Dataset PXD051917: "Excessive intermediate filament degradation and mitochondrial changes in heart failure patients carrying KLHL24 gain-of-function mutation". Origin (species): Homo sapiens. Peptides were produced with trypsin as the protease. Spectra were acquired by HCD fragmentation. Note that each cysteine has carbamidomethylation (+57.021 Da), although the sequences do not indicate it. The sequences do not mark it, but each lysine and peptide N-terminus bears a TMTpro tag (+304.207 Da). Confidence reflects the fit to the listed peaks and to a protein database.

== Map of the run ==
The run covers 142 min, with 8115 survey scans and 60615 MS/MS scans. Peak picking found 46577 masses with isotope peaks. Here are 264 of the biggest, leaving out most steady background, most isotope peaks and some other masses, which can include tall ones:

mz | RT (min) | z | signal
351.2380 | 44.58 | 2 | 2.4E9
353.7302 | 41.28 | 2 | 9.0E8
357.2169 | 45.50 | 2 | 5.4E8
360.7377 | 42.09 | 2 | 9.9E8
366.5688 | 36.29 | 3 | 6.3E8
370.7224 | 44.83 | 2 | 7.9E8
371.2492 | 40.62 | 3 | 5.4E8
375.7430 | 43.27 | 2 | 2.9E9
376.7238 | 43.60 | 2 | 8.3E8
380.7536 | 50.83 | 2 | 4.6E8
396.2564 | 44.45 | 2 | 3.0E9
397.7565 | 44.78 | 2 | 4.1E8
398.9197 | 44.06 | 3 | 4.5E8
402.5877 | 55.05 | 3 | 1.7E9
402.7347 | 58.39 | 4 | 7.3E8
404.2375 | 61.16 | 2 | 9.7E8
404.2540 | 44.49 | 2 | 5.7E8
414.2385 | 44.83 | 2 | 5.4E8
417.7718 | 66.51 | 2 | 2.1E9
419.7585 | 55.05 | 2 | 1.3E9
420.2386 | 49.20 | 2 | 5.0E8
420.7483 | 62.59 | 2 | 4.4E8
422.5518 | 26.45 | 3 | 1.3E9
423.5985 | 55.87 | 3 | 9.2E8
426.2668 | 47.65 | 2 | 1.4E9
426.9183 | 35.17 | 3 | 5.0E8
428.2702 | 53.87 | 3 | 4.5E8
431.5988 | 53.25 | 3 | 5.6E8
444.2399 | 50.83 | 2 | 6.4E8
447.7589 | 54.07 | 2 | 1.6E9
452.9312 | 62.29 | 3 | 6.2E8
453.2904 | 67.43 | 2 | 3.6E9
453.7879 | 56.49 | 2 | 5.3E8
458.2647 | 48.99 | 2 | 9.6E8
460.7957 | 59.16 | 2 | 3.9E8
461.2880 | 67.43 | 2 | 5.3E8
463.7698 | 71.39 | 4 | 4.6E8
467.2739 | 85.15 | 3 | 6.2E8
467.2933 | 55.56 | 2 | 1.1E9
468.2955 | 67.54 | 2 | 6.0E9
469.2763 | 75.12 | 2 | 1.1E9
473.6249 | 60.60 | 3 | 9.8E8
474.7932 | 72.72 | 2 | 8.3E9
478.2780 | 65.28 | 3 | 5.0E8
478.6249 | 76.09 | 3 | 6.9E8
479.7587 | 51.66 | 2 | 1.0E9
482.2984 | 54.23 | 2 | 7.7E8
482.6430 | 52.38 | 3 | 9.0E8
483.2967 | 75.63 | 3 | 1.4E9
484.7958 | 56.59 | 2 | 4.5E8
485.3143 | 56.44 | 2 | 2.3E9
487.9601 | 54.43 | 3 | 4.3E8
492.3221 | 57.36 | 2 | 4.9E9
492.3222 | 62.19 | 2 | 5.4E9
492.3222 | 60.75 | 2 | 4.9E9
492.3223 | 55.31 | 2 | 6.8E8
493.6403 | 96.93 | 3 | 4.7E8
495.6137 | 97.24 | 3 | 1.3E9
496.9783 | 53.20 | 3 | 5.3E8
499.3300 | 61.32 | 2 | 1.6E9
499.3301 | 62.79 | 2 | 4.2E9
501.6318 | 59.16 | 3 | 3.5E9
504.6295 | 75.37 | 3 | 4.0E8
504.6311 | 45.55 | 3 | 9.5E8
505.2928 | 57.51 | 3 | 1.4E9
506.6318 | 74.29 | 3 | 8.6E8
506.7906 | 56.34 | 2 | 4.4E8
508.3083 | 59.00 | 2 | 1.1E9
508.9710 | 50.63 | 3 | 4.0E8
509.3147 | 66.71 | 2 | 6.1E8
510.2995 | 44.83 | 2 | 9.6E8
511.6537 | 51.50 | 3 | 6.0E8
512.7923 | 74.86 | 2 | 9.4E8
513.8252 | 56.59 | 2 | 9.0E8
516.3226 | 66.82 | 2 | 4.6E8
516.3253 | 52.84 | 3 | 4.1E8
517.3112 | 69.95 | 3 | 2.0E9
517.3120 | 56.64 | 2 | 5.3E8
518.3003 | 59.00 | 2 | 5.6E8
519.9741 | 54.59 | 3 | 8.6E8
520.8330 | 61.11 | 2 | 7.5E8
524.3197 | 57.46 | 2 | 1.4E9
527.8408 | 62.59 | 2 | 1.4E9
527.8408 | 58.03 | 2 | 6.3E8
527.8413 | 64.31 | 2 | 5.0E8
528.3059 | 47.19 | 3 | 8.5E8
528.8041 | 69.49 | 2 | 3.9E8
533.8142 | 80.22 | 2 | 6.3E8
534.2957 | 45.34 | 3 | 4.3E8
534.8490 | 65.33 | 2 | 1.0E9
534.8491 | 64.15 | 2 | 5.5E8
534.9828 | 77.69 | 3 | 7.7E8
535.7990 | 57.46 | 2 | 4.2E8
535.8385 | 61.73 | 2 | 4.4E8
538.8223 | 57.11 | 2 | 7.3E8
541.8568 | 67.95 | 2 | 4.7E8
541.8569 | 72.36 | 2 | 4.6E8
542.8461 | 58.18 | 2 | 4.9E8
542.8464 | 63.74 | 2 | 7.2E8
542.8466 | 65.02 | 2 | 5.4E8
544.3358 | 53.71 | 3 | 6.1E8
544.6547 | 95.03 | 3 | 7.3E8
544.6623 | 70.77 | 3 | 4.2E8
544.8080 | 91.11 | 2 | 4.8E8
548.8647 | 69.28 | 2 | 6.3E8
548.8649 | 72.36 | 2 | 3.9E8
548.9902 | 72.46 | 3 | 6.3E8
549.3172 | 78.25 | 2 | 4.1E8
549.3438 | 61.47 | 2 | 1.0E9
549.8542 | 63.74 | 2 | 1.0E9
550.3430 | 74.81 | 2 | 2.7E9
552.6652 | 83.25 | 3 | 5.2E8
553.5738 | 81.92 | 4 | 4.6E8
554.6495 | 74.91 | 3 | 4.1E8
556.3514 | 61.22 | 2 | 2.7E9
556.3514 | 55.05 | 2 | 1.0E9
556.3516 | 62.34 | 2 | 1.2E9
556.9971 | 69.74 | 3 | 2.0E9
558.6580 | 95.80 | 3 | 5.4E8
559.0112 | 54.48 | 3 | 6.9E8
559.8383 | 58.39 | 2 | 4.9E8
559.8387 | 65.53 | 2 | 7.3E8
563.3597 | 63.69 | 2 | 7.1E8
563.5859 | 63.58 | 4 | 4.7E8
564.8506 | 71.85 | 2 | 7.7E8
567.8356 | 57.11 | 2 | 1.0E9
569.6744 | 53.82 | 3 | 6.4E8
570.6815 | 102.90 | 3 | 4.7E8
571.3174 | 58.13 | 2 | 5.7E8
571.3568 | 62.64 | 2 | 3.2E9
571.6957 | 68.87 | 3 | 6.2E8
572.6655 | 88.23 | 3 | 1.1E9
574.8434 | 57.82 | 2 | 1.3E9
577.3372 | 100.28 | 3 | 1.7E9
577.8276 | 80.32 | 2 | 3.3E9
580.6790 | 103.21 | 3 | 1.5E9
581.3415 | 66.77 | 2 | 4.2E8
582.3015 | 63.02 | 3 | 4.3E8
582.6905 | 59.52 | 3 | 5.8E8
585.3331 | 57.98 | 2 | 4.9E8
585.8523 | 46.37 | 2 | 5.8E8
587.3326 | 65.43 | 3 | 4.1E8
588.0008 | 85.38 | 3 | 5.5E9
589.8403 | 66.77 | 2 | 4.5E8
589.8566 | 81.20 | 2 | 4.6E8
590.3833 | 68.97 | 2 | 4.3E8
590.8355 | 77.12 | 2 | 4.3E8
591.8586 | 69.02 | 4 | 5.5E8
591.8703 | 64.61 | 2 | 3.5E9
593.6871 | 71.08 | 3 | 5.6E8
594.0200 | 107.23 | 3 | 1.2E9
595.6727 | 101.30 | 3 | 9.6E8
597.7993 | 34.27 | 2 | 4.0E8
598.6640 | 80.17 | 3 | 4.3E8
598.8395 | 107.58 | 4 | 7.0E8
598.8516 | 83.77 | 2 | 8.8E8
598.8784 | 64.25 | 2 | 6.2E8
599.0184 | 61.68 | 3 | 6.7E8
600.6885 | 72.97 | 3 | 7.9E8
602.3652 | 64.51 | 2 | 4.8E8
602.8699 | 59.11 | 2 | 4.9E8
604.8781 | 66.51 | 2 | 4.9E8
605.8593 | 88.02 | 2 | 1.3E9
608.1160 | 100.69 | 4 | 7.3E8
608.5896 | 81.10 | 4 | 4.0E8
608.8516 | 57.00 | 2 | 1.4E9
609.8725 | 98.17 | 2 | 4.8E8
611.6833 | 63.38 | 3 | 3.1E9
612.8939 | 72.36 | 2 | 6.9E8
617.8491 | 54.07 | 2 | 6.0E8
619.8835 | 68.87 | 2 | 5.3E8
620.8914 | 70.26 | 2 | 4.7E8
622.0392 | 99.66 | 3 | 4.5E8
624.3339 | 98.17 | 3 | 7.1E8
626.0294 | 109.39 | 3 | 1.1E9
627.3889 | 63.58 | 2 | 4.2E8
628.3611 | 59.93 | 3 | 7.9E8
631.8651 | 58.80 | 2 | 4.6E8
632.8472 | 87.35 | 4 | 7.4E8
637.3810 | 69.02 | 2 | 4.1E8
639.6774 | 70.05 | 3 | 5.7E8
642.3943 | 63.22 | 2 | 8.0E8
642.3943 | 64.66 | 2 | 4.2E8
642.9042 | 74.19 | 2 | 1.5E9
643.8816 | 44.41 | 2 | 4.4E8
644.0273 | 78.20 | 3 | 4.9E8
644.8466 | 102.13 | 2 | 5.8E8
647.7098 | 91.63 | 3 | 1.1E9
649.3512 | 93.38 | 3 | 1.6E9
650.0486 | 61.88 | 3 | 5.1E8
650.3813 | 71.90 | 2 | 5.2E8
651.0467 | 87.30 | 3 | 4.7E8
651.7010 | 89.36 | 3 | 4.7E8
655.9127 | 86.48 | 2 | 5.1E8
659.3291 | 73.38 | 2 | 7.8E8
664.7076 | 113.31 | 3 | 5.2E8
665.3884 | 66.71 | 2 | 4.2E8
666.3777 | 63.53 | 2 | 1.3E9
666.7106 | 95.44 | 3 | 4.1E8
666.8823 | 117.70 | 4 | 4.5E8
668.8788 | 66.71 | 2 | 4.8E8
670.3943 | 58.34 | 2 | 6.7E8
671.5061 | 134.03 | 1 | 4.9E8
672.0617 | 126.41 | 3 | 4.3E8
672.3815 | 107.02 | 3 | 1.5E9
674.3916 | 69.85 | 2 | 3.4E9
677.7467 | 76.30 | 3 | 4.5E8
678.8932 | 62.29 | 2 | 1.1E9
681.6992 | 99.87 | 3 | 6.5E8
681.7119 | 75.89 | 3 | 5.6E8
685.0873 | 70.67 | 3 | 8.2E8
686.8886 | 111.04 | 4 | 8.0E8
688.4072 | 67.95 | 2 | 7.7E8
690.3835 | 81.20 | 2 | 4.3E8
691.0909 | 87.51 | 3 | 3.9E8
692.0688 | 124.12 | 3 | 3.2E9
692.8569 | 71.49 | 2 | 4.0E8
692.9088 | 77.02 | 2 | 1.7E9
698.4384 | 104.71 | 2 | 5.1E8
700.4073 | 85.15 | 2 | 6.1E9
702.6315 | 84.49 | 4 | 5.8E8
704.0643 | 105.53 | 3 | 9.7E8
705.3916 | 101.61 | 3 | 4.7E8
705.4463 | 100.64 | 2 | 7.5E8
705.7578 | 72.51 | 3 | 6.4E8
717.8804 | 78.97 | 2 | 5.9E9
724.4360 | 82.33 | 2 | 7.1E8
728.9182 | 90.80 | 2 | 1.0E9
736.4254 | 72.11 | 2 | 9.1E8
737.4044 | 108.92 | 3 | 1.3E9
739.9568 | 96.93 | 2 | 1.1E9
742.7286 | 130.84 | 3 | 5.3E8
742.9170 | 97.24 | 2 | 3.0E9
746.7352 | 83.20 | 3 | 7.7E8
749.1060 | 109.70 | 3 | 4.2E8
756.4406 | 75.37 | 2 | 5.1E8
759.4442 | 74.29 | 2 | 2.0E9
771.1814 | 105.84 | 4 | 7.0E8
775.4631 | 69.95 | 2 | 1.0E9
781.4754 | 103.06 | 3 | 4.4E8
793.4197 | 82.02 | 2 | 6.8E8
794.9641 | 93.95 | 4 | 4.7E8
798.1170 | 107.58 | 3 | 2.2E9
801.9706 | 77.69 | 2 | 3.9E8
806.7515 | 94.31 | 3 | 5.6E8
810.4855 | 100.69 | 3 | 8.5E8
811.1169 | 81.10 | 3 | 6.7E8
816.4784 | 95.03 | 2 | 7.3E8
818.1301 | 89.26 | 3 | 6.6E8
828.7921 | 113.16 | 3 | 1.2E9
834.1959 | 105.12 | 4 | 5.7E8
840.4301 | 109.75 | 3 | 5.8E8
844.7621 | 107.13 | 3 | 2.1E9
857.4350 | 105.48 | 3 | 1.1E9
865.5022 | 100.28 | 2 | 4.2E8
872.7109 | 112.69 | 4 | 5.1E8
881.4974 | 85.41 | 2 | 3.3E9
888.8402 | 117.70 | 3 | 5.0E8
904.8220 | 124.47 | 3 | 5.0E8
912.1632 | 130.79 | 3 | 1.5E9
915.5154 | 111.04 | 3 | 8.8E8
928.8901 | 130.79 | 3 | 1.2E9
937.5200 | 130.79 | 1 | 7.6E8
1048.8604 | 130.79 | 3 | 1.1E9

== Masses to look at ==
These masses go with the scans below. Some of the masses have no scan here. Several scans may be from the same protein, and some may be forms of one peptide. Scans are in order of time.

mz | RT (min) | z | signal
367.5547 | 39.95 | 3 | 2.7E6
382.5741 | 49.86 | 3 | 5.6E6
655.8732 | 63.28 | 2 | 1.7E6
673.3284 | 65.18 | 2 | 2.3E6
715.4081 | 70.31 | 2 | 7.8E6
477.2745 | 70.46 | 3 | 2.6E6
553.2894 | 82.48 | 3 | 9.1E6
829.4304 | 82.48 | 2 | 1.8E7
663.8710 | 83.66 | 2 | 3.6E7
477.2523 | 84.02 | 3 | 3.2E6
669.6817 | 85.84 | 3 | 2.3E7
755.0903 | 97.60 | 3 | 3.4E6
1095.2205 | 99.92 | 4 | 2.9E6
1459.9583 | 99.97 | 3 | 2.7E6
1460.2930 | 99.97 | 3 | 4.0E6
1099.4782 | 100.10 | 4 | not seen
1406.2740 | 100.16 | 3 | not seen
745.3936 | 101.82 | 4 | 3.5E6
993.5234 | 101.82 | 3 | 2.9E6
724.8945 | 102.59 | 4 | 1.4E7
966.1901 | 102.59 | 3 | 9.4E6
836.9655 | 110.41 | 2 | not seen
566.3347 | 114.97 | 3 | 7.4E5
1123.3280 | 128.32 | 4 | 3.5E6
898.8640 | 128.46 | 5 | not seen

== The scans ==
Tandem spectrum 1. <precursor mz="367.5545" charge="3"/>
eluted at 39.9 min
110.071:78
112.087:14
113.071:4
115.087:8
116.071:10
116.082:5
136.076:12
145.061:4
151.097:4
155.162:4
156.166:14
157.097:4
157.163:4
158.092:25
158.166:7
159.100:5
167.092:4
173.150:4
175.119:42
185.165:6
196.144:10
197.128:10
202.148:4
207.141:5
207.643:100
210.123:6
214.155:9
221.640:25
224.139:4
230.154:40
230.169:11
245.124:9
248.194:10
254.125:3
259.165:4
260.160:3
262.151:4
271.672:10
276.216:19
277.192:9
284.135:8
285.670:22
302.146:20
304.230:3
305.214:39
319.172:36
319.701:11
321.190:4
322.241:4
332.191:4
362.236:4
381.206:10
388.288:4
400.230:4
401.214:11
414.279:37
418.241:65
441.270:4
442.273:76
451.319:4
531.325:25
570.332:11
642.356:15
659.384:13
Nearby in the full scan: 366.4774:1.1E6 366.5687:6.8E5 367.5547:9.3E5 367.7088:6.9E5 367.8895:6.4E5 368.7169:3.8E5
Peak identities: H immonium (110.07), R-NH3 immonium (112.09), int(GS) (145.06), int(VG) (157.10), y1-NH3 (158.09), y1 (175.12), b1²⁺ (221.64), y2-NH3 (245.12), y2 (262.15), b2²⁺ (285.67), y3-NH3 (302.15), intact tag (305.21), y3 (319.17), y6-H2O²⁺ (321.19), y4-H2O (400.23), y4-NH3 (401.21), a1 (414.28), y4 (418.24), b1 (442.27), y5 (531.33), b2 (570.33), y6-NH3 (642.36), y6 (659.38)
Leading candidate: HQIVGSR (99%)
From: Basement membrane-specific heparan sulfate proteoglycan core protein (HSPG2, P98160)

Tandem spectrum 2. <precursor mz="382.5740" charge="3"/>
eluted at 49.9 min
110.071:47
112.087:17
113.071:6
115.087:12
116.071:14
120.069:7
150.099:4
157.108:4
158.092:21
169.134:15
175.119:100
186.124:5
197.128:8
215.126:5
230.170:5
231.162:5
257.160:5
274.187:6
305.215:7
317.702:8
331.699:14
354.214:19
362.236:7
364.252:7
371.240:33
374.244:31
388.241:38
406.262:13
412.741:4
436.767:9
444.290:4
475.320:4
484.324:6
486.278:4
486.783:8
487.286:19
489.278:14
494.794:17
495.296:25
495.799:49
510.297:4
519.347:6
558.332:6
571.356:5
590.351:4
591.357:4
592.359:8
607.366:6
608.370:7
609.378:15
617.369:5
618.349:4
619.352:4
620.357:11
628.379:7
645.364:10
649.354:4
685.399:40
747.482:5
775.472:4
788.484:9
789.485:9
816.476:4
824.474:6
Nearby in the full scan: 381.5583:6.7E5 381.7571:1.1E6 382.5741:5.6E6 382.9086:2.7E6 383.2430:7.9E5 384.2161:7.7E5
Peak identities: R-NH3 immonium (112.09), y1-H2O (157.11), y1-NH3 (158.09), int(PV-CO) (169.13), y1 (175.12), y3²⁺ (186.12), int(PV) (197.13), b1²⁺ (231.16), y2-NH3 (257.16), y2 (274.19), intact tag (305.22), b4²⁺ (331.70), y3-NH3 (354.21), y3 (371.24), b5²⁺ (388.24), b6²⁺ (436.77), y4 (484.32), b3-NH3 (558.33), y5 (571.36), y6 (628.38), b4-NH3 (645.36), y7 (685.40), a5 (747.48), b5 (775.47)
Leading candidate: RGGSLPVR (99%)
From: Basement membrane-specific heparan sulfate proteoglycan core protein (HSPG2, P98160)

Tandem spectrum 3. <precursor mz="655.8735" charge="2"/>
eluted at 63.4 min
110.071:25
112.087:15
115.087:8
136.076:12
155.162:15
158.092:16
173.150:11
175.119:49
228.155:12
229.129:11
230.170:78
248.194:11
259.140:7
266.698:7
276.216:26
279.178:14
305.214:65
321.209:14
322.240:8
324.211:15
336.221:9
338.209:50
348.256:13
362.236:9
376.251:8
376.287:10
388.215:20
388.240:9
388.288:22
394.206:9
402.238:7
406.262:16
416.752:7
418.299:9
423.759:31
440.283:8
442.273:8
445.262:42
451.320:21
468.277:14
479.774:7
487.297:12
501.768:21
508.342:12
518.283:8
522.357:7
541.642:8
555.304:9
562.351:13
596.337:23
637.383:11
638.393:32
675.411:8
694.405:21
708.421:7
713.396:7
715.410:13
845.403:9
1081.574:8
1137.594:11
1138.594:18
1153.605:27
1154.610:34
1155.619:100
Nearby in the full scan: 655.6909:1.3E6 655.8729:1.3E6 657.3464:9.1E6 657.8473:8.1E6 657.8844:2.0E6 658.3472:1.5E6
Peak identities: R-NH3 immonium (112.09), Y immonium (136.08), y1-NH3 (158.09), y1 (175.12), y2-NH3 (259.14), intact tag (305.21), a1 (440.28), b1 (468.28), b2 (596.34), y6 (715.41)
Leading candidate: YQPTIQTR (90%)
From: PAN2-PAN3 deadenylation complex catalytic subunit PAN2 (PAN2, Q504Q3)

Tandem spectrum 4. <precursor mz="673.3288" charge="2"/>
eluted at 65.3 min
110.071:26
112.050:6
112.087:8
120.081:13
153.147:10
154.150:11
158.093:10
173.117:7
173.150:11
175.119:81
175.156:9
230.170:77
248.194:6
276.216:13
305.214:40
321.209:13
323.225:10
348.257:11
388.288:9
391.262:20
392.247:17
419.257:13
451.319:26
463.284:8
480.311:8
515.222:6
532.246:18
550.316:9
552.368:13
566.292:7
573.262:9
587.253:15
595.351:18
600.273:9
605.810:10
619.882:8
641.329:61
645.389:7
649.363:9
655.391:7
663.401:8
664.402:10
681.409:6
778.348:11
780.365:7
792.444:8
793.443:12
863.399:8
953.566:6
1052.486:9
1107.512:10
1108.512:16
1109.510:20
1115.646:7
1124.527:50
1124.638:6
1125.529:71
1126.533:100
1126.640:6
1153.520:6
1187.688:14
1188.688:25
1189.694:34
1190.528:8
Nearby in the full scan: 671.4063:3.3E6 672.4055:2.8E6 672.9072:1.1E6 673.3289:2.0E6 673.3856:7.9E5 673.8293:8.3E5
Peak identities: R-NH3 immonium (112.09), F immonium (120.08), y1-NH3 (158.09), y1 (175.12), intact tag (305.21), a1 (391.26), b1 (419.26), y4-NH3 (515.22), y4 (532.25), b2 (566.29), p-CH4SO²⁺ (641.33), b3-CH4SO (649.36), y6 (780.37), y7-CH4SO (863.40), b7-H2O (1153.52)
Leading candidate: NM[Oxidation]FTNQDR (99%)
From: Peptidyl-prolyl cis-trans isomerase FKBP9 (FKBP9, O95302) (or a close relative)
Probable co-eluting peptide: SASLETK, 2+, precursor 672.41. Ions: y1 (451.32), b2 (463.28), b3 (550.32), y2 (552.37), b4 (663.40), y3 (681.41), b5 (792.44)

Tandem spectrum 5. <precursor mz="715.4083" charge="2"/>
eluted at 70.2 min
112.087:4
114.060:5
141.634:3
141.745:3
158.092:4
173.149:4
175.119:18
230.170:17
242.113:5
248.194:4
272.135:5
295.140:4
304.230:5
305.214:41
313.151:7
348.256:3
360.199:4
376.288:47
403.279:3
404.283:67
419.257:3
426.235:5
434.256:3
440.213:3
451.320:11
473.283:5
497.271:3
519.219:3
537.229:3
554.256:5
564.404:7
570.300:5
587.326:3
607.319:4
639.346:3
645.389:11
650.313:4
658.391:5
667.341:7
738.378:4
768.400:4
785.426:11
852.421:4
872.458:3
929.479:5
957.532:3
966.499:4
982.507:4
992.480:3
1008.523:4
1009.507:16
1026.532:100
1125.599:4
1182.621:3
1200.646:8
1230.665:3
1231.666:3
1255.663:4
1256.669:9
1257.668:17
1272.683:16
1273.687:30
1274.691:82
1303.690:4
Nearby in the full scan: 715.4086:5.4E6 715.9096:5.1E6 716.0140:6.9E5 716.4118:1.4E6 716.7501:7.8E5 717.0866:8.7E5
Peak identities: R-NH3 immonium (112.09), y1-NH3 (158.09), y1 (175.12), int(PGS) (242.11), y2-NH3 (272.14), int(PTN-H2O) (295.14), intact tag (305.21), int(PTN) (313.15), y3 (360.20), a1 (376.29), b1 (404.28), int(PTNL) (426.24), int(PGSPT) (440.21), y4 (473.28), int(PTNLA) (497.27), int(PGSPTN) (554.26), y5-NH3 (570.30), y5 (587.33), b4 (645.39), y7-NH3 (768.40), y7 (785.43), y8 (872.46), y9 (929.48), b7 (957.53), y10-H2O (1008.52), y10-NH3 (1009.51), y10 (1026.53)
Leading candidate: VPGSPTNLANR (99%)
From: Basement membrane-specific heparan sulfate proteoglycan core protein (HSPG2, P98160)

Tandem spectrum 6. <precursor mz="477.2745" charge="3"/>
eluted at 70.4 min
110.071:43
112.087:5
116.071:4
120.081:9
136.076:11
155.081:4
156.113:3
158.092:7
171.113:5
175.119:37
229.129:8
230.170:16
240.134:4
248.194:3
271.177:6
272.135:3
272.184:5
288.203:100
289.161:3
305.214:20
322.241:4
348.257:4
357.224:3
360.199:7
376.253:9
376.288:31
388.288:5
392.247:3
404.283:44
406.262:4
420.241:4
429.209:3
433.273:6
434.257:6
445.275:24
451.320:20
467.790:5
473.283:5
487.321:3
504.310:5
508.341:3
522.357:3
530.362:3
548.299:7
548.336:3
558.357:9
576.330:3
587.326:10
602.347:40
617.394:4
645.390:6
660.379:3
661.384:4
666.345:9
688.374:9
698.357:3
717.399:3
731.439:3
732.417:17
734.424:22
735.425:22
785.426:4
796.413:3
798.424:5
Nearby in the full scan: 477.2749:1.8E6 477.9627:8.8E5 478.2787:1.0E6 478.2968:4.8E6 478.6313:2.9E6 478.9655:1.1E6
The same neutral mass as scan 5, at another charge and at about the same time. Recurring here: scan 5's b1, b4, y1, y3, y4, y5 and y7.
Peak identities: R-NH3 immonium (112.09), y1-NH3 (158.09), y1 (175.12), y2-NH3 (272.14), y2 (289.16), intact tag (305.21), y3 (360.20), a1 (376.29), b1 (404.28), y4 (473.28), a3 (530.36), b3 (558.36), y5 (587.33), a4 (617.39), b4 (645.39), y6 (688.37), y7 (785.43)
Leading candidate: VPGSPTNLANR (99%)
From: Basement membrane-specific heparan sulfate proteoglycan core protein (HSPG2, P98160)

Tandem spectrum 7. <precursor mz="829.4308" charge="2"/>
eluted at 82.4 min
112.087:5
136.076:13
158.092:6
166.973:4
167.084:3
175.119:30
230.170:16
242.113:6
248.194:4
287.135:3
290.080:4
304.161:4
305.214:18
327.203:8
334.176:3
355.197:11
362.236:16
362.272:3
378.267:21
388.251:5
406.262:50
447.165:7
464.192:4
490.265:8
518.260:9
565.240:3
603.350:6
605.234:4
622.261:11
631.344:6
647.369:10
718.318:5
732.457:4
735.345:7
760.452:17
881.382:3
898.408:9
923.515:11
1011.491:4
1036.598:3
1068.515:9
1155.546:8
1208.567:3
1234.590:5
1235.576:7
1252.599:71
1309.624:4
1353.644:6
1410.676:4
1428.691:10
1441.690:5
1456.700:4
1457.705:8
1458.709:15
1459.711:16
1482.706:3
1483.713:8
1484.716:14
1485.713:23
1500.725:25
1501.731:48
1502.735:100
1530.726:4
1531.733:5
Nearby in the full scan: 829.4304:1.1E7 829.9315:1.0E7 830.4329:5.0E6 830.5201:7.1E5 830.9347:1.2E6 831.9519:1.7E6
Peak identities: R-NH3 immonium (112.09), Y immonium (136.08), y1-NH3 (158.09), y1 (175.12), int(PSG) (242.11), y2-NH3 (287.14), int(CE) (290.08), y2 (304.16), intact tag (305.21), int(GLY) (334.18), int(PSGL) (355.20), a1 (378.27), b1 (406.26), y3-NH3 (447.17), y3 (464.19), int(PSGLY) (518.26), y4 (565.24), y5-NH3 (605.23), y5 (622.26), int(PSGLYL) (631.34), b4 (647.37), y6-NH3 (718.32), a5 (732.46), y6 (735.35), b5 (760.45), y7-NH3 (881.38), y7 (898.41), b6 (923.52), y8 (1011.49), b7 (1036.60), y9 (1068.52), y10 (1155.55), y11-H2O (1234.59), y11-NH3 (1235.58), y11 (1252.60)
Leading candidate: TPSGLYLGTCER (99%)
From: Basement membrane-specific heparan sulfate proteoglycan core protein (HSPG2, P98160)

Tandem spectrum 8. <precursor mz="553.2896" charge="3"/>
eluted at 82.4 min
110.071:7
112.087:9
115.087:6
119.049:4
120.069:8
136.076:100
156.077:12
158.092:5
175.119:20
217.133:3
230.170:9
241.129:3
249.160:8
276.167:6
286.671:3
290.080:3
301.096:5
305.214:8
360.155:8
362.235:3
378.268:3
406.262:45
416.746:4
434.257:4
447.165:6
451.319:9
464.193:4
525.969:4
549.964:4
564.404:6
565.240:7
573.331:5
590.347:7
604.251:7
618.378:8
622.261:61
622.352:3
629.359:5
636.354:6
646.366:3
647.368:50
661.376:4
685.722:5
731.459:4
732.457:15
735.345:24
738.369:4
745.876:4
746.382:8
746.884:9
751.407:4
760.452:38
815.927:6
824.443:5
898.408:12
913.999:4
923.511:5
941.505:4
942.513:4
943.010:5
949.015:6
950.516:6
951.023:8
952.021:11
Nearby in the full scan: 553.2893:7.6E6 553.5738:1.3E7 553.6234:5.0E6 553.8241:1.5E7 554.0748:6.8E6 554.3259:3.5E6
The same neutral mass as scan 7, in a different charge state and at about the same time. The peaks in common include that scan's b5, b6, y1, y3, y4, y5, y6 and y7.
Peak identities: R-NH3 immonium (112.09), Y immonium (136.08), y1-NH3 (158.09), y1 (175.12), int(CE) (290.08), intact tag (305.21), a1 (378.27), b1 (406.26), y3-NH3 (447.17), y3 (464.19), y4 (565.24), b3 (590.35), y5-H2O (604.25), y5 (622.26), b4-H2O (629.36), b4 (647.37), a5 (732.46), y6 (735.35), b5 (760.45), y7 (898.41), b6 (923.51)
Leading candidate: TPSGLYLGTCER (99%)
From: Basement membrane-specific heparan sulfate proteoglycan core protein (HSPG2, P98160)

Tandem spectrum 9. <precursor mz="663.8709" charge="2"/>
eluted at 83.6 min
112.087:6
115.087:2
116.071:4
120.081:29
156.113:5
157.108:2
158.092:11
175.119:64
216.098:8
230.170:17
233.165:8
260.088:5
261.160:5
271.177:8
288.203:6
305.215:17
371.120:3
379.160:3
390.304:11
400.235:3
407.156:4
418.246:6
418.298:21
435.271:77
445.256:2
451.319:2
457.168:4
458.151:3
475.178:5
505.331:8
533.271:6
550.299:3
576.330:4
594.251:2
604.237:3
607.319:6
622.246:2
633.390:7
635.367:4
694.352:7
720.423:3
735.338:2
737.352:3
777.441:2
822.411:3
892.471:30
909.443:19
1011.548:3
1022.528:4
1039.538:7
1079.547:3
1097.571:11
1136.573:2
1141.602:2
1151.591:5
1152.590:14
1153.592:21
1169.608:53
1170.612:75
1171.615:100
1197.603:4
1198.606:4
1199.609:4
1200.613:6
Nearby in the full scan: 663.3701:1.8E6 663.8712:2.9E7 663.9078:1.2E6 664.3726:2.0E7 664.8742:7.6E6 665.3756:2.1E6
Peak identities: R-NH3 immonium (112.09), F immonium (120.08), y1-H2O (157.11), y1-NH3 (158.09), y1 (175.12), int(SQ) (216.10), int(FL-CO) (233.17), int(SGD) (260.09), int(FL) (261.16), y2-NH3 (271.18), y2 (288.20), intact tag (305.22), a1 (390.30), int(SGDF) (407.16), y3-NH3 (418.25), b1 (418.30), y3 (435.27), b2 (505.33), y4-NH3 (533.27), y4 (550.30), y5 (607.32), b3 (633.39), y6 (694.35), b4 (720.42), b5 (777.44), y7 (822.41), b6 (892.47), y8 (909.44), a7 (1011.55), b7 (1039.54)
Leading candidate: ISQSGDFLR (99%)
From: Peptidyl-prolyl cis-trans isomerase FKBP9 (FKBP9, O95302)

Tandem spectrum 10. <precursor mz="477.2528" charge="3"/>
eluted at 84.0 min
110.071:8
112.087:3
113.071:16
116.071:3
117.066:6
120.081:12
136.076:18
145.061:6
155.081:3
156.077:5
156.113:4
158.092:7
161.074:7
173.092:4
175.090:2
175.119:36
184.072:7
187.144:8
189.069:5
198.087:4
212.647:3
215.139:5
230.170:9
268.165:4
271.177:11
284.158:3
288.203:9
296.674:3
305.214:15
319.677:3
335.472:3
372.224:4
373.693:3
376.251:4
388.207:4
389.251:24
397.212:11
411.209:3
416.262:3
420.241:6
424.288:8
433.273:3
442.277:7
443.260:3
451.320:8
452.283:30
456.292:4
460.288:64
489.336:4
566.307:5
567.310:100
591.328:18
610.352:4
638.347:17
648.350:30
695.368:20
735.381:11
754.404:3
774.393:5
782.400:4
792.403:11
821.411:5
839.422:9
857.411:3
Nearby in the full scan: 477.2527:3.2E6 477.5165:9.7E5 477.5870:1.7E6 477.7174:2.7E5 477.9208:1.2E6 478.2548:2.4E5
Peak identities: R-NH3 immonium (112.09), int(GS-CO) (117.07), F immonium (120.08), int(GS) (145.06), int(AT-H2O) (155.08), y1-NH3 (158.09), int(GM-CO) (161.07), int(AT) (173.09), y1 (175.12), int(TI-CO) (187.14), int(GM) (189.07), int(TI) (215.14), y2-NH3 (271.18), y2 (288.20), intact tag (305.21), y3-NH3 (372.22), y3 (389.25), a1 (424.29), y4-H2O (442.28), y4-NH3 (443.26), b1 (452.28), y4 (460.29), b2 (567.31), y5 (591.33), a3 (610.35), b3 (638.35), y6 (648.35), b4 (695.37), y7 (735.38), a5 (754.40), y8-H2O (774.39), b5 (782.40), y8 (792.40), b6-H2O (821.41), b6 (839.42)
Leading candidate: FDAGSGMATIR (99%)
From: Basement membrane-specific heparan sulfate proteoglycan core protein (HSPG2, P98160)

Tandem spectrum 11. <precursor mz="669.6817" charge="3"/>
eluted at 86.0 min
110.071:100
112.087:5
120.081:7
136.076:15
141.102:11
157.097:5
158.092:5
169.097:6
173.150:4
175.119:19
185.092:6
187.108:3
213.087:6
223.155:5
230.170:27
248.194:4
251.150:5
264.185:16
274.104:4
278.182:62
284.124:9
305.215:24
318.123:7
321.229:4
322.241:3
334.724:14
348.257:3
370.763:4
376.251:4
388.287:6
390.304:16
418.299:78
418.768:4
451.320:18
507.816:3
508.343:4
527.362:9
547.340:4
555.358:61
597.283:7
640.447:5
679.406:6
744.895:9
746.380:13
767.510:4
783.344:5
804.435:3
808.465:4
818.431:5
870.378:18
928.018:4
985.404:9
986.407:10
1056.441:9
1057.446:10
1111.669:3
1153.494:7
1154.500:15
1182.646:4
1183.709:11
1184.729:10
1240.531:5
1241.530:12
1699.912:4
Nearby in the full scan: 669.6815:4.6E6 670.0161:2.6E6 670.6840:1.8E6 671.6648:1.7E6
Peak identities: H immonium (110.07), R-NH3 immonium (112.09), Y immonium (136.08), int(PA-CO) (141.10), int(SP-CO) (157.10), y1-NH3 (158.09), int(PA) (169.10), y1 (175.12), int(SP) (185.09), int(VS) (187.11), int(HL-CO) (223.16), int(HL) (251.15), int(ADS) (274.10), b2²⁺ (278.18), int(PAD) (284.12), intact tag (305.22), y2-NH3 (318.12), b3²⁺ (334.72), a1 (390.30), b1 (418.30), b5-H2O²⁺ (418.77), a2 (527.36), b2 (555.36), y4 (597.28), a3 (640.45), b4 (767.51), y6 (783.34), y7 (870.38), y8 (985.40), y8 M+1 (986.41), y9 (1056.44), y9 M+1 (1057.45), y10 (1153.49), y11 (1240.53)
Leading candidate: LHLVSPADSGEYVCR (99%)
From: Basement membrane-specific heparan sulfate proteoglycan core protein (HSPG2, P98160)

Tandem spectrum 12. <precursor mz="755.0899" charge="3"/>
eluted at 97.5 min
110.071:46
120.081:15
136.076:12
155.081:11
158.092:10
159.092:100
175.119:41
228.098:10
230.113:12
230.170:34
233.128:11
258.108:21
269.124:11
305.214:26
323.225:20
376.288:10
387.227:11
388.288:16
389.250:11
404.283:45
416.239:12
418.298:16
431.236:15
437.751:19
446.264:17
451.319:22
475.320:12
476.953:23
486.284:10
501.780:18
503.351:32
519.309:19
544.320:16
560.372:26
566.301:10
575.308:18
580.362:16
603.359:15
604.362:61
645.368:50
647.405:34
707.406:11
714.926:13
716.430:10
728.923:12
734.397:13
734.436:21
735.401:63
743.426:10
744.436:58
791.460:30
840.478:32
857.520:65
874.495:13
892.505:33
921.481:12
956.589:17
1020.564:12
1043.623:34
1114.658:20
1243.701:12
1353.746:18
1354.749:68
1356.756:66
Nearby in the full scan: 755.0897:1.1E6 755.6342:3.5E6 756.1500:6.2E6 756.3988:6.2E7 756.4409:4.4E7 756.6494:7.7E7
Peak identities: y1-NH3 (158.09), y1 (175.12), int(TQ) (230.11), int(QE) (258.11), intact tag (305.21), a1 (376.29), b1 (404.28), y3 (431.24), b2 (503.35), y4 (544.32), b3 (560.37), y5 (645.37), b4 (647.41), b5-H2O (716.43), b5 (734.44), y6 (744.44), b6 (791.46), y7 (857.52), b7-H2O (874.50), b7 (892.51), y18-H2O²⁺ (921.48), y8 (956.59), b8 (1020.56), y9 (1043.62), y10 (1114.66), y11 (1243.70), y12-H2O (1353.75)
Leading candidate: VVGSSGTQEASVLVTIQQR (99%)
From: Basement membrane-specific heparan sulfate proteoglycan core protein (HSPG2, P98160)

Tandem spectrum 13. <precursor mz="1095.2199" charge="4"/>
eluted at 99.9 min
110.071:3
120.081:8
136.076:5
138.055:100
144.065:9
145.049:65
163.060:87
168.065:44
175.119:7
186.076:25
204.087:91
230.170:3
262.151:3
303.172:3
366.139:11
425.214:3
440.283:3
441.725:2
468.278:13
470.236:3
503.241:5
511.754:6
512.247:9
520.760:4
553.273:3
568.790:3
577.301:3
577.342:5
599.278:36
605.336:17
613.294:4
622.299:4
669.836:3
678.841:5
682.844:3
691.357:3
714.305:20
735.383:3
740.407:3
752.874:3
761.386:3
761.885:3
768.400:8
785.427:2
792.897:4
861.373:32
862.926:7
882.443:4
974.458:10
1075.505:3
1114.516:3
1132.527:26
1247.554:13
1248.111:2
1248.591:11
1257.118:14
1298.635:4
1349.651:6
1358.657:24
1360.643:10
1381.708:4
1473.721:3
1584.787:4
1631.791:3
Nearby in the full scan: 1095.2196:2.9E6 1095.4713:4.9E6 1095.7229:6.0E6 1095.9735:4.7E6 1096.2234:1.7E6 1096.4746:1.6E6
Peak identities: H immonium (110.07), F immonium (120.08), Y immonium (136.08), ox HexNAc fragment (138.06), ox HexNAc fragment (144.07), ox HexNAc-2H2O (168.07), y1 (175.12), ox HexNAc-H2O (186.08), ox HexNAc (204.09), y2 (262.15), b2²⁺ (303.17), ox HexHexNAc (366.14), y3 (425.21), a1 (440.28), b4²⁺ (441.73), b1 (468.28), b5²⁺ (470.24), b6-H2O²⁺ (511.75), y4 (512.25), b6²⁺ (520.76), b7-NH3²⁺ (568.79), b7²⁺ (577.30), a2 (577.34), y5 (599.28), b2 (605.34), b9-NH3²⁺ (682.84), b9²⁺ (691.36), y6 (714.31), a3 (740.41), b11-H2O²⁺ (761.39), b11-NH3²⁺ (761.89), b3 (768.40), y7 (861.37), b4 (882.44), y8 (974.46), y9 (1075.51), y10-H2O (1114.52), y10 (1132.53), y11 (1247.55), Y0²⁺ (1257.12), Y1²⁺ (1358.66), y12 (1360.64), b9 (1381.71), y13 (1473.72), y15 (1631.79)
Leading candidate: YHYN[Glycan:HexNAc2Hex9]GTLLDGTLFDSSYSR (90%)
From: Peptidyl-prolyl cis-trans isomerase FKBP9 (FKBP9, O95302)

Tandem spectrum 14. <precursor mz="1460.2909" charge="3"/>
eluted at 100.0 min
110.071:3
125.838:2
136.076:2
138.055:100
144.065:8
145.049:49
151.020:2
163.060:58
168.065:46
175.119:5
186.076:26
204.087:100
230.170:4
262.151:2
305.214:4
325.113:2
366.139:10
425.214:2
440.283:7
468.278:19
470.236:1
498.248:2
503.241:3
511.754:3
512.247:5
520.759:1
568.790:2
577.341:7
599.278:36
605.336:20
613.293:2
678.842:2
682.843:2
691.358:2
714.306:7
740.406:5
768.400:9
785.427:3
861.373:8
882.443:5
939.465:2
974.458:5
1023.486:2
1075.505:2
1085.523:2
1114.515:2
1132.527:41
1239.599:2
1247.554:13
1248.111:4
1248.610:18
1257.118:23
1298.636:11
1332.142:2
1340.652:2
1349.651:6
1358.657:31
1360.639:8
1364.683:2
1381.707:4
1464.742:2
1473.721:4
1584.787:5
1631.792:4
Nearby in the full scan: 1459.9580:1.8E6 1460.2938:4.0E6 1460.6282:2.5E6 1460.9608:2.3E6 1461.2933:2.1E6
Peak identities: H immonium (110.07), Y immonium (136.08), ox HexNAc fragment (138.06), ox HexNAc fragment (144.07), ox HexNAc-2H2O (168.07), y1 (175.12), ox HexNAc-H2O (186.08), ox HexNAc (204.09), y2 (262.15), intact tag (305.21), ox HexHexNAc (366.14), y3 (425.21), a1 (440.28), b1 (468.28), b5²⁺ (470.24), b6-H2O²⁺ (511.75), y4 (512.25), b6²⁺ (520.76), b7-NH3²⁺ (568.79), a2 (577.34), y5 (599.28), b2 (605.34), b9-NH3²⁺ (682.84), b9²⁺ (691.36), y6 (714.31), a3 (740.41), b3 (768.40), y7 (861.37), b4 (882.44), b5 (939.47), y8 (974.46), y18²⁺ (1023.49), y9 (1075.51), y10-H2O (1114.52), y10 (1132.53), y11 (1247.55), Y0²⁺ (1257.12), Y1²⁺ (1358.66), y12 (1360.64), b9-NH3 (1364.68), b9 (1381.71), y13 (1473.72), y15 (1631.79)
Leading candidate: YHYN[Glycan:HexNAc2Hex9]GTLLDGTLFDSSYSR isolated at M+1 (90%)
From: Peptidyl-prolyl cis-trans isomerase FKBP9 (FKBP9, O95302)

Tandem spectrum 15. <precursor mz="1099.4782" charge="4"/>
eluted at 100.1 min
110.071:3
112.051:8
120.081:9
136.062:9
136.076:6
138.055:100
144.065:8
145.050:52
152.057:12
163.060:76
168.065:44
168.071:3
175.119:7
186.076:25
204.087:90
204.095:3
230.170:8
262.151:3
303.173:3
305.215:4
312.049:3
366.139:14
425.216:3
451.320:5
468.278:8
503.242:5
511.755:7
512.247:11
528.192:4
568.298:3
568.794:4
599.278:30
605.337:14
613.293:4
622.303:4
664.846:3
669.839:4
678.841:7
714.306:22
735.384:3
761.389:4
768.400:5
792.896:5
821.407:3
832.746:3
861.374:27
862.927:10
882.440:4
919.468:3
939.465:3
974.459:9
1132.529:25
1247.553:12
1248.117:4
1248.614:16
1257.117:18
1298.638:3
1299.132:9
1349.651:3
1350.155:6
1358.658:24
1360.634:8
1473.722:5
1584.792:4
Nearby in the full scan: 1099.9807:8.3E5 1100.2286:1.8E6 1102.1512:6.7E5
Peak identities: H immonium (110.07), F immonium (120.08), Y immonium (136.08), ox HexNAc fragment (138.06), ox HexNAc fragment (144.07), ox HexNAc-2H2O (168.07), y1 (175.12), ox HexNAc-H2O (186.08), ox HexNAc (204.09), y2 (262.15), b2²⁺ (303.17), intact tag (305.22), ox HexHexNAc (366.14), y3 (425.22), b1 (468.28), b6-H2O²⁺ (511.76), y4 (512.25), ox Hex2HexNAc (528.19), b7-H2O²⁺ (568.30), b7-NH3²⁺ (568.79), y5 (599.28), b2 (605.34), y6 (714.31), b11-H2O²⁺ (761.39), b3 (768.40), y7 (861.37), b4 (882.44), b5 (939.47), y8 (974.46), y10 (1132.53), y11 (1247.55), Y0²⁺ (1257.12), Y1²⁺ (1358.66), y12 (1360.63), y13 (1473.72)
Leading candidate: YHYNGTLLDGTLFDSSYSR, glycosylated (about 1882 Da of glycan, composition uncertain) (90%)
From: Peptidyl-prolyl cis-trans isomerase FKBP9 (FKBP9, O95302)

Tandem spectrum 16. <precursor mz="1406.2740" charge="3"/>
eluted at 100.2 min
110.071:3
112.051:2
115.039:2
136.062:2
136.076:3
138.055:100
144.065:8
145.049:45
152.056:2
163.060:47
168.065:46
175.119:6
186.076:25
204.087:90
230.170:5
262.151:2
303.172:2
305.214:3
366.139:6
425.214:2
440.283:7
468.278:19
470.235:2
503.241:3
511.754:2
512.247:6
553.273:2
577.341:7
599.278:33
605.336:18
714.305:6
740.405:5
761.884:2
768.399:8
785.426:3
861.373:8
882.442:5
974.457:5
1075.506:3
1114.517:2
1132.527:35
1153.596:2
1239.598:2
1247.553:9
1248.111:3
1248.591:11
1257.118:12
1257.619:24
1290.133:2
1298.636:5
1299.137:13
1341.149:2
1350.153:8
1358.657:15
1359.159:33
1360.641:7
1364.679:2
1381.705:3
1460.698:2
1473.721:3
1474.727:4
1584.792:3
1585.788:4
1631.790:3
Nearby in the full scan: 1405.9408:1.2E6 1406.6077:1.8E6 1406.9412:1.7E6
Peak identities: H immonium (110.07), Y immonium (136.08), ox HexNAc fragment (138.06), ox HexNAc fragment (144.07), ox HexNAc-2H2O (168.07), y1 (175.12), ox HexNAc-H2O (186.08), ox HexNAc (204.09), y2 (262.15), b2²⁺ (303.17), intact tag (305.21), ox HexHexNAc (366.14), y3 (425.21), a1 (440.28), b1 (468.28), b5²⁺ (470.24), b6-H2O²⁺ (511.75), y4 (512.25), a2 (577.34), y5 (599.28), b2 (605.34), y6 (714.31), a3 (740.41), b11-NH3²⁺ (761.88), b3 (768.40), y7 (861.37), b4 (882.44), y8 (974.46), y9 (1075.51), y10-H2O (1114.52), y10 (1132.53), b7 (1153.60), y11 (1247.55), Y0²⁺ (1257.12), Y0²⁺ M+1 (1257.62), Y1²⁺ (1358.66), Y1²⁺ M+1 (1359.16), y12 (1360.64), b9-NH3 (1364.68), b9 (1381.71), y13 (1473.72), y13 M+1 (1474.73), y15 (1631.79)
Leading candidate: YHYN[Glycan:HexNAc2Hex8]GTLLDGTLFDSSYSR isolated at M+1 (90%)
From: Peptidyl-prolyl cis-trans isomerase FKBP9 (FKBP9, O95302)

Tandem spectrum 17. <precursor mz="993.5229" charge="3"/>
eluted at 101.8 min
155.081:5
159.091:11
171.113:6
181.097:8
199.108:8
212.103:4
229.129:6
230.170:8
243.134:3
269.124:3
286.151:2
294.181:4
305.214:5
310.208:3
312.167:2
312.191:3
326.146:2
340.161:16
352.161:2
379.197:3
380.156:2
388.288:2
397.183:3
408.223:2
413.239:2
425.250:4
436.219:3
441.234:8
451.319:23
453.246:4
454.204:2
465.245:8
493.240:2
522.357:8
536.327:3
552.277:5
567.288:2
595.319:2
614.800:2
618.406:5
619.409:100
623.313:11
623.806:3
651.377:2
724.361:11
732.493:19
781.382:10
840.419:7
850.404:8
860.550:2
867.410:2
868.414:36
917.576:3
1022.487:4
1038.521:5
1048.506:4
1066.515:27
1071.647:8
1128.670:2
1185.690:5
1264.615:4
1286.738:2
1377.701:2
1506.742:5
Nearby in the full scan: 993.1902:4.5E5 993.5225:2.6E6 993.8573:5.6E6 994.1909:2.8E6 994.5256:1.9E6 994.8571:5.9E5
Peak identities: int(GP) (155.08), W immonium (159.09), int(PT-CO) (171.11), int(PT-H2O) (181.10), int(PT) (199.11), int(GGP) (212.10), int(LE) (243.13), int(GGPG) (269.12), int(PTL-H2O) (294.18), intact tag (305.21), y3²⁺ (310.21), int(PTL) (312.19), int(PGGQ) (340.16), int(TPTL) (413.24), int(PTLE) (441.23), y1 (451.32), int(PGGQL) (453.25), b1 (465.25), y2 (522.36), y8²⁺ (536.33), b2 (552.28), a3 (595.32), y3 (619.41), b3 (623.31), b4 (724.36), y4 (732.49), b5 (781.38), a6 (840.42), b6-H2O (850.40), y5 (860.55), b6 (868.41), y6 (917.58), a8 (1038.52), b8-H2O (1048.51), b8 (1066.52), y8 (1071.65), y9 (1128.67), y10 (1185.69), b10 (1264.62), y11 (1286.74), b11 (1377.70), b12 (1506.74)
Leading candidate: CSATGSPTPTLEWTGGPGGQLPAK (99%)
From: Basement membrane-specific heparan sulfate proteoglycan core protein (HSPG2, P98160)

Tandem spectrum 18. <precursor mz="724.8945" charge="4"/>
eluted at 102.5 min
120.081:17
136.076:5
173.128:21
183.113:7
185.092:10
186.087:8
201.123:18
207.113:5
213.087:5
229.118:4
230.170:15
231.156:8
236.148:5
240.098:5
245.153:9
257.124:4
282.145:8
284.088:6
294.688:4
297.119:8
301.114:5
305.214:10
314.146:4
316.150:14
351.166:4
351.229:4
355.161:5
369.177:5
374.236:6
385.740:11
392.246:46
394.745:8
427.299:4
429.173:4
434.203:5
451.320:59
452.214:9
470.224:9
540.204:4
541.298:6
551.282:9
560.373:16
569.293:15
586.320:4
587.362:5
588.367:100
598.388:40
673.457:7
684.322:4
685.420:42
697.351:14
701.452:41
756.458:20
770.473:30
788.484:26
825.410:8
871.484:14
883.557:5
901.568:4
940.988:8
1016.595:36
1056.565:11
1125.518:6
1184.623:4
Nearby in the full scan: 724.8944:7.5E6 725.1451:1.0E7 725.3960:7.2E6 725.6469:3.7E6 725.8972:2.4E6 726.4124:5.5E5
Peak identities: F immonium (120.08), int(IS-CO) (173.13), int(IS-H2O) (183.11), int(PS) (185.09), int(QG) (186.09), int(IS) (201.12), int(DP) (213.09), int(ID) (229.12), int(QQ) (257.12), int(PPS) (282.15), int(GQD) (301.11), intact tag (305.21), int(QQG) (314.15), int(SID) (316.15), int(PPSS) (369.18), b1 (392.25), int(QGQD) (429.17), y1 (451.32), int(PPSST) (470.22), a3 (560.37), int(PPSSTV) (569.29), b3 (588.37), y2 (598.39), a4 (673.46), y3 (685.42), b4 (701.45), y4 (756.46), b5-H2O (770.47), b5 (788.48), y5 (871.48), b6-H2O (883.56), b6 (901.57), y15²⁺ (940.99), b7 (1016.60), y7 (1056.57), y8 (1184.62)
Leading candidate: SPVISIDPPSSTVQQGQDASFK (99%)
From: Basement membrane-specific heparan sulfate proteoglycan core protein (HSPG2, P98160)

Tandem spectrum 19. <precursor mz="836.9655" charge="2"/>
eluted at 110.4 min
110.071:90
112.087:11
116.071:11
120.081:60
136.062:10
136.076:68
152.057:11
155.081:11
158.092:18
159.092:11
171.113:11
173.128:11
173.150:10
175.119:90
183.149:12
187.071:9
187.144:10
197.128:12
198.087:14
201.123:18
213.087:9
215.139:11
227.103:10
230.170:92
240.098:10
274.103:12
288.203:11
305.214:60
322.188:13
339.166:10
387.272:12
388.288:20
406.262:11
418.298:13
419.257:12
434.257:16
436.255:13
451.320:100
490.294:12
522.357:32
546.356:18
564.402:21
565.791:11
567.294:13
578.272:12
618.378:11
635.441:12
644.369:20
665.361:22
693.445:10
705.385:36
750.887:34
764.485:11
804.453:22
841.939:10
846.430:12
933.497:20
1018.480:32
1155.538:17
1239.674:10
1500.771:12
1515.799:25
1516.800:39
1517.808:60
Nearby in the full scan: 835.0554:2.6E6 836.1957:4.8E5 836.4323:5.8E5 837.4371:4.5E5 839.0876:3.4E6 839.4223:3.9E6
Peak identities: R-NH3 immonium (112.09), F immonium (120.08), Y immonium (136.08), y1-NH3 (158.09), y1 (175.12), y2 (288.20), intact tag (305.21), y3 (387.27), a1 (406.26), b1 (434.26), b3 (618.38), y10 (1239.67)
Leading candidate: ELAYQTFEVLR (98%)
From: Probable ATP-dependent RNA helicase DDX10 (DDX10, Q13206)

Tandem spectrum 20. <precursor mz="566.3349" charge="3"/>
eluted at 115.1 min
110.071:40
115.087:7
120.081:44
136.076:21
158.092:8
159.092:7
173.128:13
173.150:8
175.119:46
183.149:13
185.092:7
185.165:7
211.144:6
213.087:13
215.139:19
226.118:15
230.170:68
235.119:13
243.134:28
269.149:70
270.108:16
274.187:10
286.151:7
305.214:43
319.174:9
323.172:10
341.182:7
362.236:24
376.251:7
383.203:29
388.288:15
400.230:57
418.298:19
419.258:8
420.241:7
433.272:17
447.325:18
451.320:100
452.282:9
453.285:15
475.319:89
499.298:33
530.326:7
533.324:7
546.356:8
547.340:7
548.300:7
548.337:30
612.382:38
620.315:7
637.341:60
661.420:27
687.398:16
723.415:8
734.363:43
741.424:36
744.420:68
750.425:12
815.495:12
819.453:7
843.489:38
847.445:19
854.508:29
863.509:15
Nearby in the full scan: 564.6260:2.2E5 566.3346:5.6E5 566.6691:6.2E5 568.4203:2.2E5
Peak identities: y1-NH3 (158.09), y1 (175.12), int(PDG) (270.11), y2-NH3 (286.15), intact tag (305.21), b1 (362.24), y3-NH3 (383.20), y3 (400.23), a2 (447.33), b2 (475.32), y4 (499.30), y5 (612.38), b4 (687.40), y6-H2O (723.42), y6 (741.42), b5 (744.42), a6 (815.50), b6 (843.49), y7 (854.51)
Leading candidate: GIPDGVLELVPQR (99%)
From: Basement membrane-specific heparan sulfate proteoglycan core protein (HSPG2, P98160)

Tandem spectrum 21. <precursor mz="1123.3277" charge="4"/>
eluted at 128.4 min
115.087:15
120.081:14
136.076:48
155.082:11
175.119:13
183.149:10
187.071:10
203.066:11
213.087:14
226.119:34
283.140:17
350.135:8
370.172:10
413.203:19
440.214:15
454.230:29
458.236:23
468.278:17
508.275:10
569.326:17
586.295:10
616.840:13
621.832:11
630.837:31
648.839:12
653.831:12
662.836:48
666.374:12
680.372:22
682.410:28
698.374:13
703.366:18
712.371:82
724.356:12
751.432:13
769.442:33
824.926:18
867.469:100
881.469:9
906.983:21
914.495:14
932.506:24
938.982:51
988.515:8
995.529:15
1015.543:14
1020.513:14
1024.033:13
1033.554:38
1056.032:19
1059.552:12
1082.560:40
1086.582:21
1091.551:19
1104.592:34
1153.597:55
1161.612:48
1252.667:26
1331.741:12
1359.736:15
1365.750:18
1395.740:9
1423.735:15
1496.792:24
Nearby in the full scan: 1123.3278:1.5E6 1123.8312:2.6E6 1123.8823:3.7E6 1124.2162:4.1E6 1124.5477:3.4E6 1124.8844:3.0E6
Peak identities: Y immonium (136.08), int(GP) (155.08), y1 (175.12), int(SD) (203.07), int(DP) (213.09), int(PQ) (226.12), int(GPQ) (283.14), int(PQGS) (370.17), int(PLSD) (413.20), int(PDVQ) (440.21), y4 (458.24), b1 (468.28), b2 (569.33), y5 (586.30), b3 (682.41), b4-H2O (751.43), b4 (769.44), y8 (867.47), b5-H2O (914.50), b5 (932.51), y18-H2O²⁺ (938.98), y9 (995.53), b6-H2O (1015.54), b6 (1033.55), y10 (1082.56), b7-H2O (1086.58), b7 (1104.59), y11 (1153.60), b8 (1161.61), y12 (1252.67), y13 (1365.75), y27-NH3²⁺ (1423.74), y14 (1496.79)
Leading candidate: YTLSYTAGPQGSPLSDPDVQITGNNIMLVASQPALQGPER (90%)
From: Basement membrane-specific heparan sulfate proteoglycan core protein (HSPG2, P98160)

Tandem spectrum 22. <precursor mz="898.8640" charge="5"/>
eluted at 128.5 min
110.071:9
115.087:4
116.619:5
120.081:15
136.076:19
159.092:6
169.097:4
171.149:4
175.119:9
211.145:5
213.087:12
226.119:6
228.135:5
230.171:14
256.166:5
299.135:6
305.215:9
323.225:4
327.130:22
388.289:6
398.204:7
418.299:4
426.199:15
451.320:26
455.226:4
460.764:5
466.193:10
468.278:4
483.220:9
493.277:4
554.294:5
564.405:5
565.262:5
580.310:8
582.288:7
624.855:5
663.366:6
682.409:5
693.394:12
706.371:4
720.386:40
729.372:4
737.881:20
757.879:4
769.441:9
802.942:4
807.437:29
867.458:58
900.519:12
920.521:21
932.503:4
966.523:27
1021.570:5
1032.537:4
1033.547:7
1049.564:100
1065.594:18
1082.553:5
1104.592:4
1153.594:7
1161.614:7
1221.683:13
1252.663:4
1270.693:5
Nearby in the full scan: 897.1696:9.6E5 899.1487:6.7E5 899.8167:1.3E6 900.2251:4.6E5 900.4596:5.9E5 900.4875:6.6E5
Same neutral mass as scan 21, in a different charge state and at about the same time. Shared peaks include that scan's b6, b7, b8, y1, y8, y10, y11 and y12.
Peak identities: Y immonium (136.08), y1 (175.12), intact tag (305.22), b1 (468.28), b3 (682.41), b4 (769.44), y8 (867.46), b5 (932.50), b6 (1033.55), y10 (1082.55), b7 (1104.59), y11 (1153.59), b8 (1161.61), y12 (1252.66)
Leading candidate: YTLSYTAGPQGSPLSDPDVQITGNNIMLVASQPALQGPER (90%)
From: Basement membrane-specific heparan sulfate proteoglycan core protein (HSPG2, P98160)

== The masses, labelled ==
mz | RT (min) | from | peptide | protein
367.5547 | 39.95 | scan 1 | HQIVGSR | HSPG2
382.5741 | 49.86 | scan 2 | RGGSLPVR | HSPG2
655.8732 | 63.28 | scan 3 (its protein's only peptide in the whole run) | YQPTIQTR | PAN2 (rests on one peptide)
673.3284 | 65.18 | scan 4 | NM[Oxidation]FTNQDR | FKBP9 (or a close relative)
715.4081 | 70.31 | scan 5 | VPGSPTNLANR | HSPG2
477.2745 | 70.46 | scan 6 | VPGSPTNLANR | HSPG2
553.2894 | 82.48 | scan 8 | TPSGLYLGTCER | HSPG2
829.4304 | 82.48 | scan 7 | TPSGLYLGTCER | HSPG2
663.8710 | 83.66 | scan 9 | ISQSGDFLR | FKBP9
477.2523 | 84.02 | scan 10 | FDAGSGMATIR | HSPG2
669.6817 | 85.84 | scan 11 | LHLVSPADSGEYVCR | HSPG2
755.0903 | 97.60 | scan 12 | VVGSSGTQEASVLVTIQQR | HSPG2
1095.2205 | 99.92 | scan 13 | YHYN[Glycan:HexNAc2Hex9]GTLLDGTLFDSSYSR | FKBP9
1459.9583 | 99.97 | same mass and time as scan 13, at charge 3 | YHYN[Glycan:HexNAc2Hex9]GTLLDGTLFDSSYSR | FKBP9
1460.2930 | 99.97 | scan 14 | YHYN[Glycan:HexNAc2Hex9]GTLLDGTLFDSSYSR isolated at M+1 | FKBP9
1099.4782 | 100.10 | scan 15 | YHYNGTLLDGTLFDSSYSR carrying about 1882 Da of N-glycan of unsettled composition | FKBP9
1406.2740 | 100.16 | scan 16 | YHYN[Glycan:HexNAc2Hex8]GTLLDGTLFDSSYSR isolated at M+1 | FKBP9
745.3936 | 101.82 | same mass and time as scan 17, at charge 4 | CSATGSPTPTLEWTGGPGGQLPAK | HSPG2
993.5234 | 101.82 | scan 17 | CSATGSPTPTLEWTGGPGGQLPAK | HSPG2
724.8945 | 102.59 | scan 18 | SPVISIDPPSSTVQQGQDASFK | HSPG2
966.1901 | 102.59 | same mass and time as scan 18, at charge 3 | SPVISIDPPSSTVQQGQDASFK | HSPG2
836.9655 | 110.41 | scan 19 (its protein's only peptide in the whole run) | ELAYQTFEVLR | DDX10 (rests on one peptide)
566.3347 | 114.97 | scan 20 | GIPDGVLELVPQR | HSPG2
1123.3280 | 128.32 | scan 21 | YTLSYTAGPQGSPLSDPDVQITGNNIMLVASQPALQGPER | HSPG2
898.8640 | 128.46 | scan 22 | YTLSYTAGPQGSPLSDPDVQITGNNIMLVASQPALQGPER | HSPG2

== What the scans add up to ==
- Scans 1, 2, 5, 6, 7, 8, 10, 11, 12, 17, 18, 20, 21 and 22: 11 peptides of Basement membrane-specific heparan sulfate proteoglycan core protein (HSPG2, P98160). These scans cover residues 490-502, 1147-1158, 1417-1456, 1887-1910, 2377-2384, 2505-2523, 2578-2584, 2978-2992, 3021-3042, 3709-3719 and 3737-3747 of its 4391 residues.
- Scans 4, 9, 13, 14, 15 and 16: 3 peptides of Peptidyl-prolyl cis-trans isomerase FKBP9 (FKBP9, O95302). These scans cover residues 274-301 and 540-547 of its 570 residues. 1 of the peptides could also come from a close relative.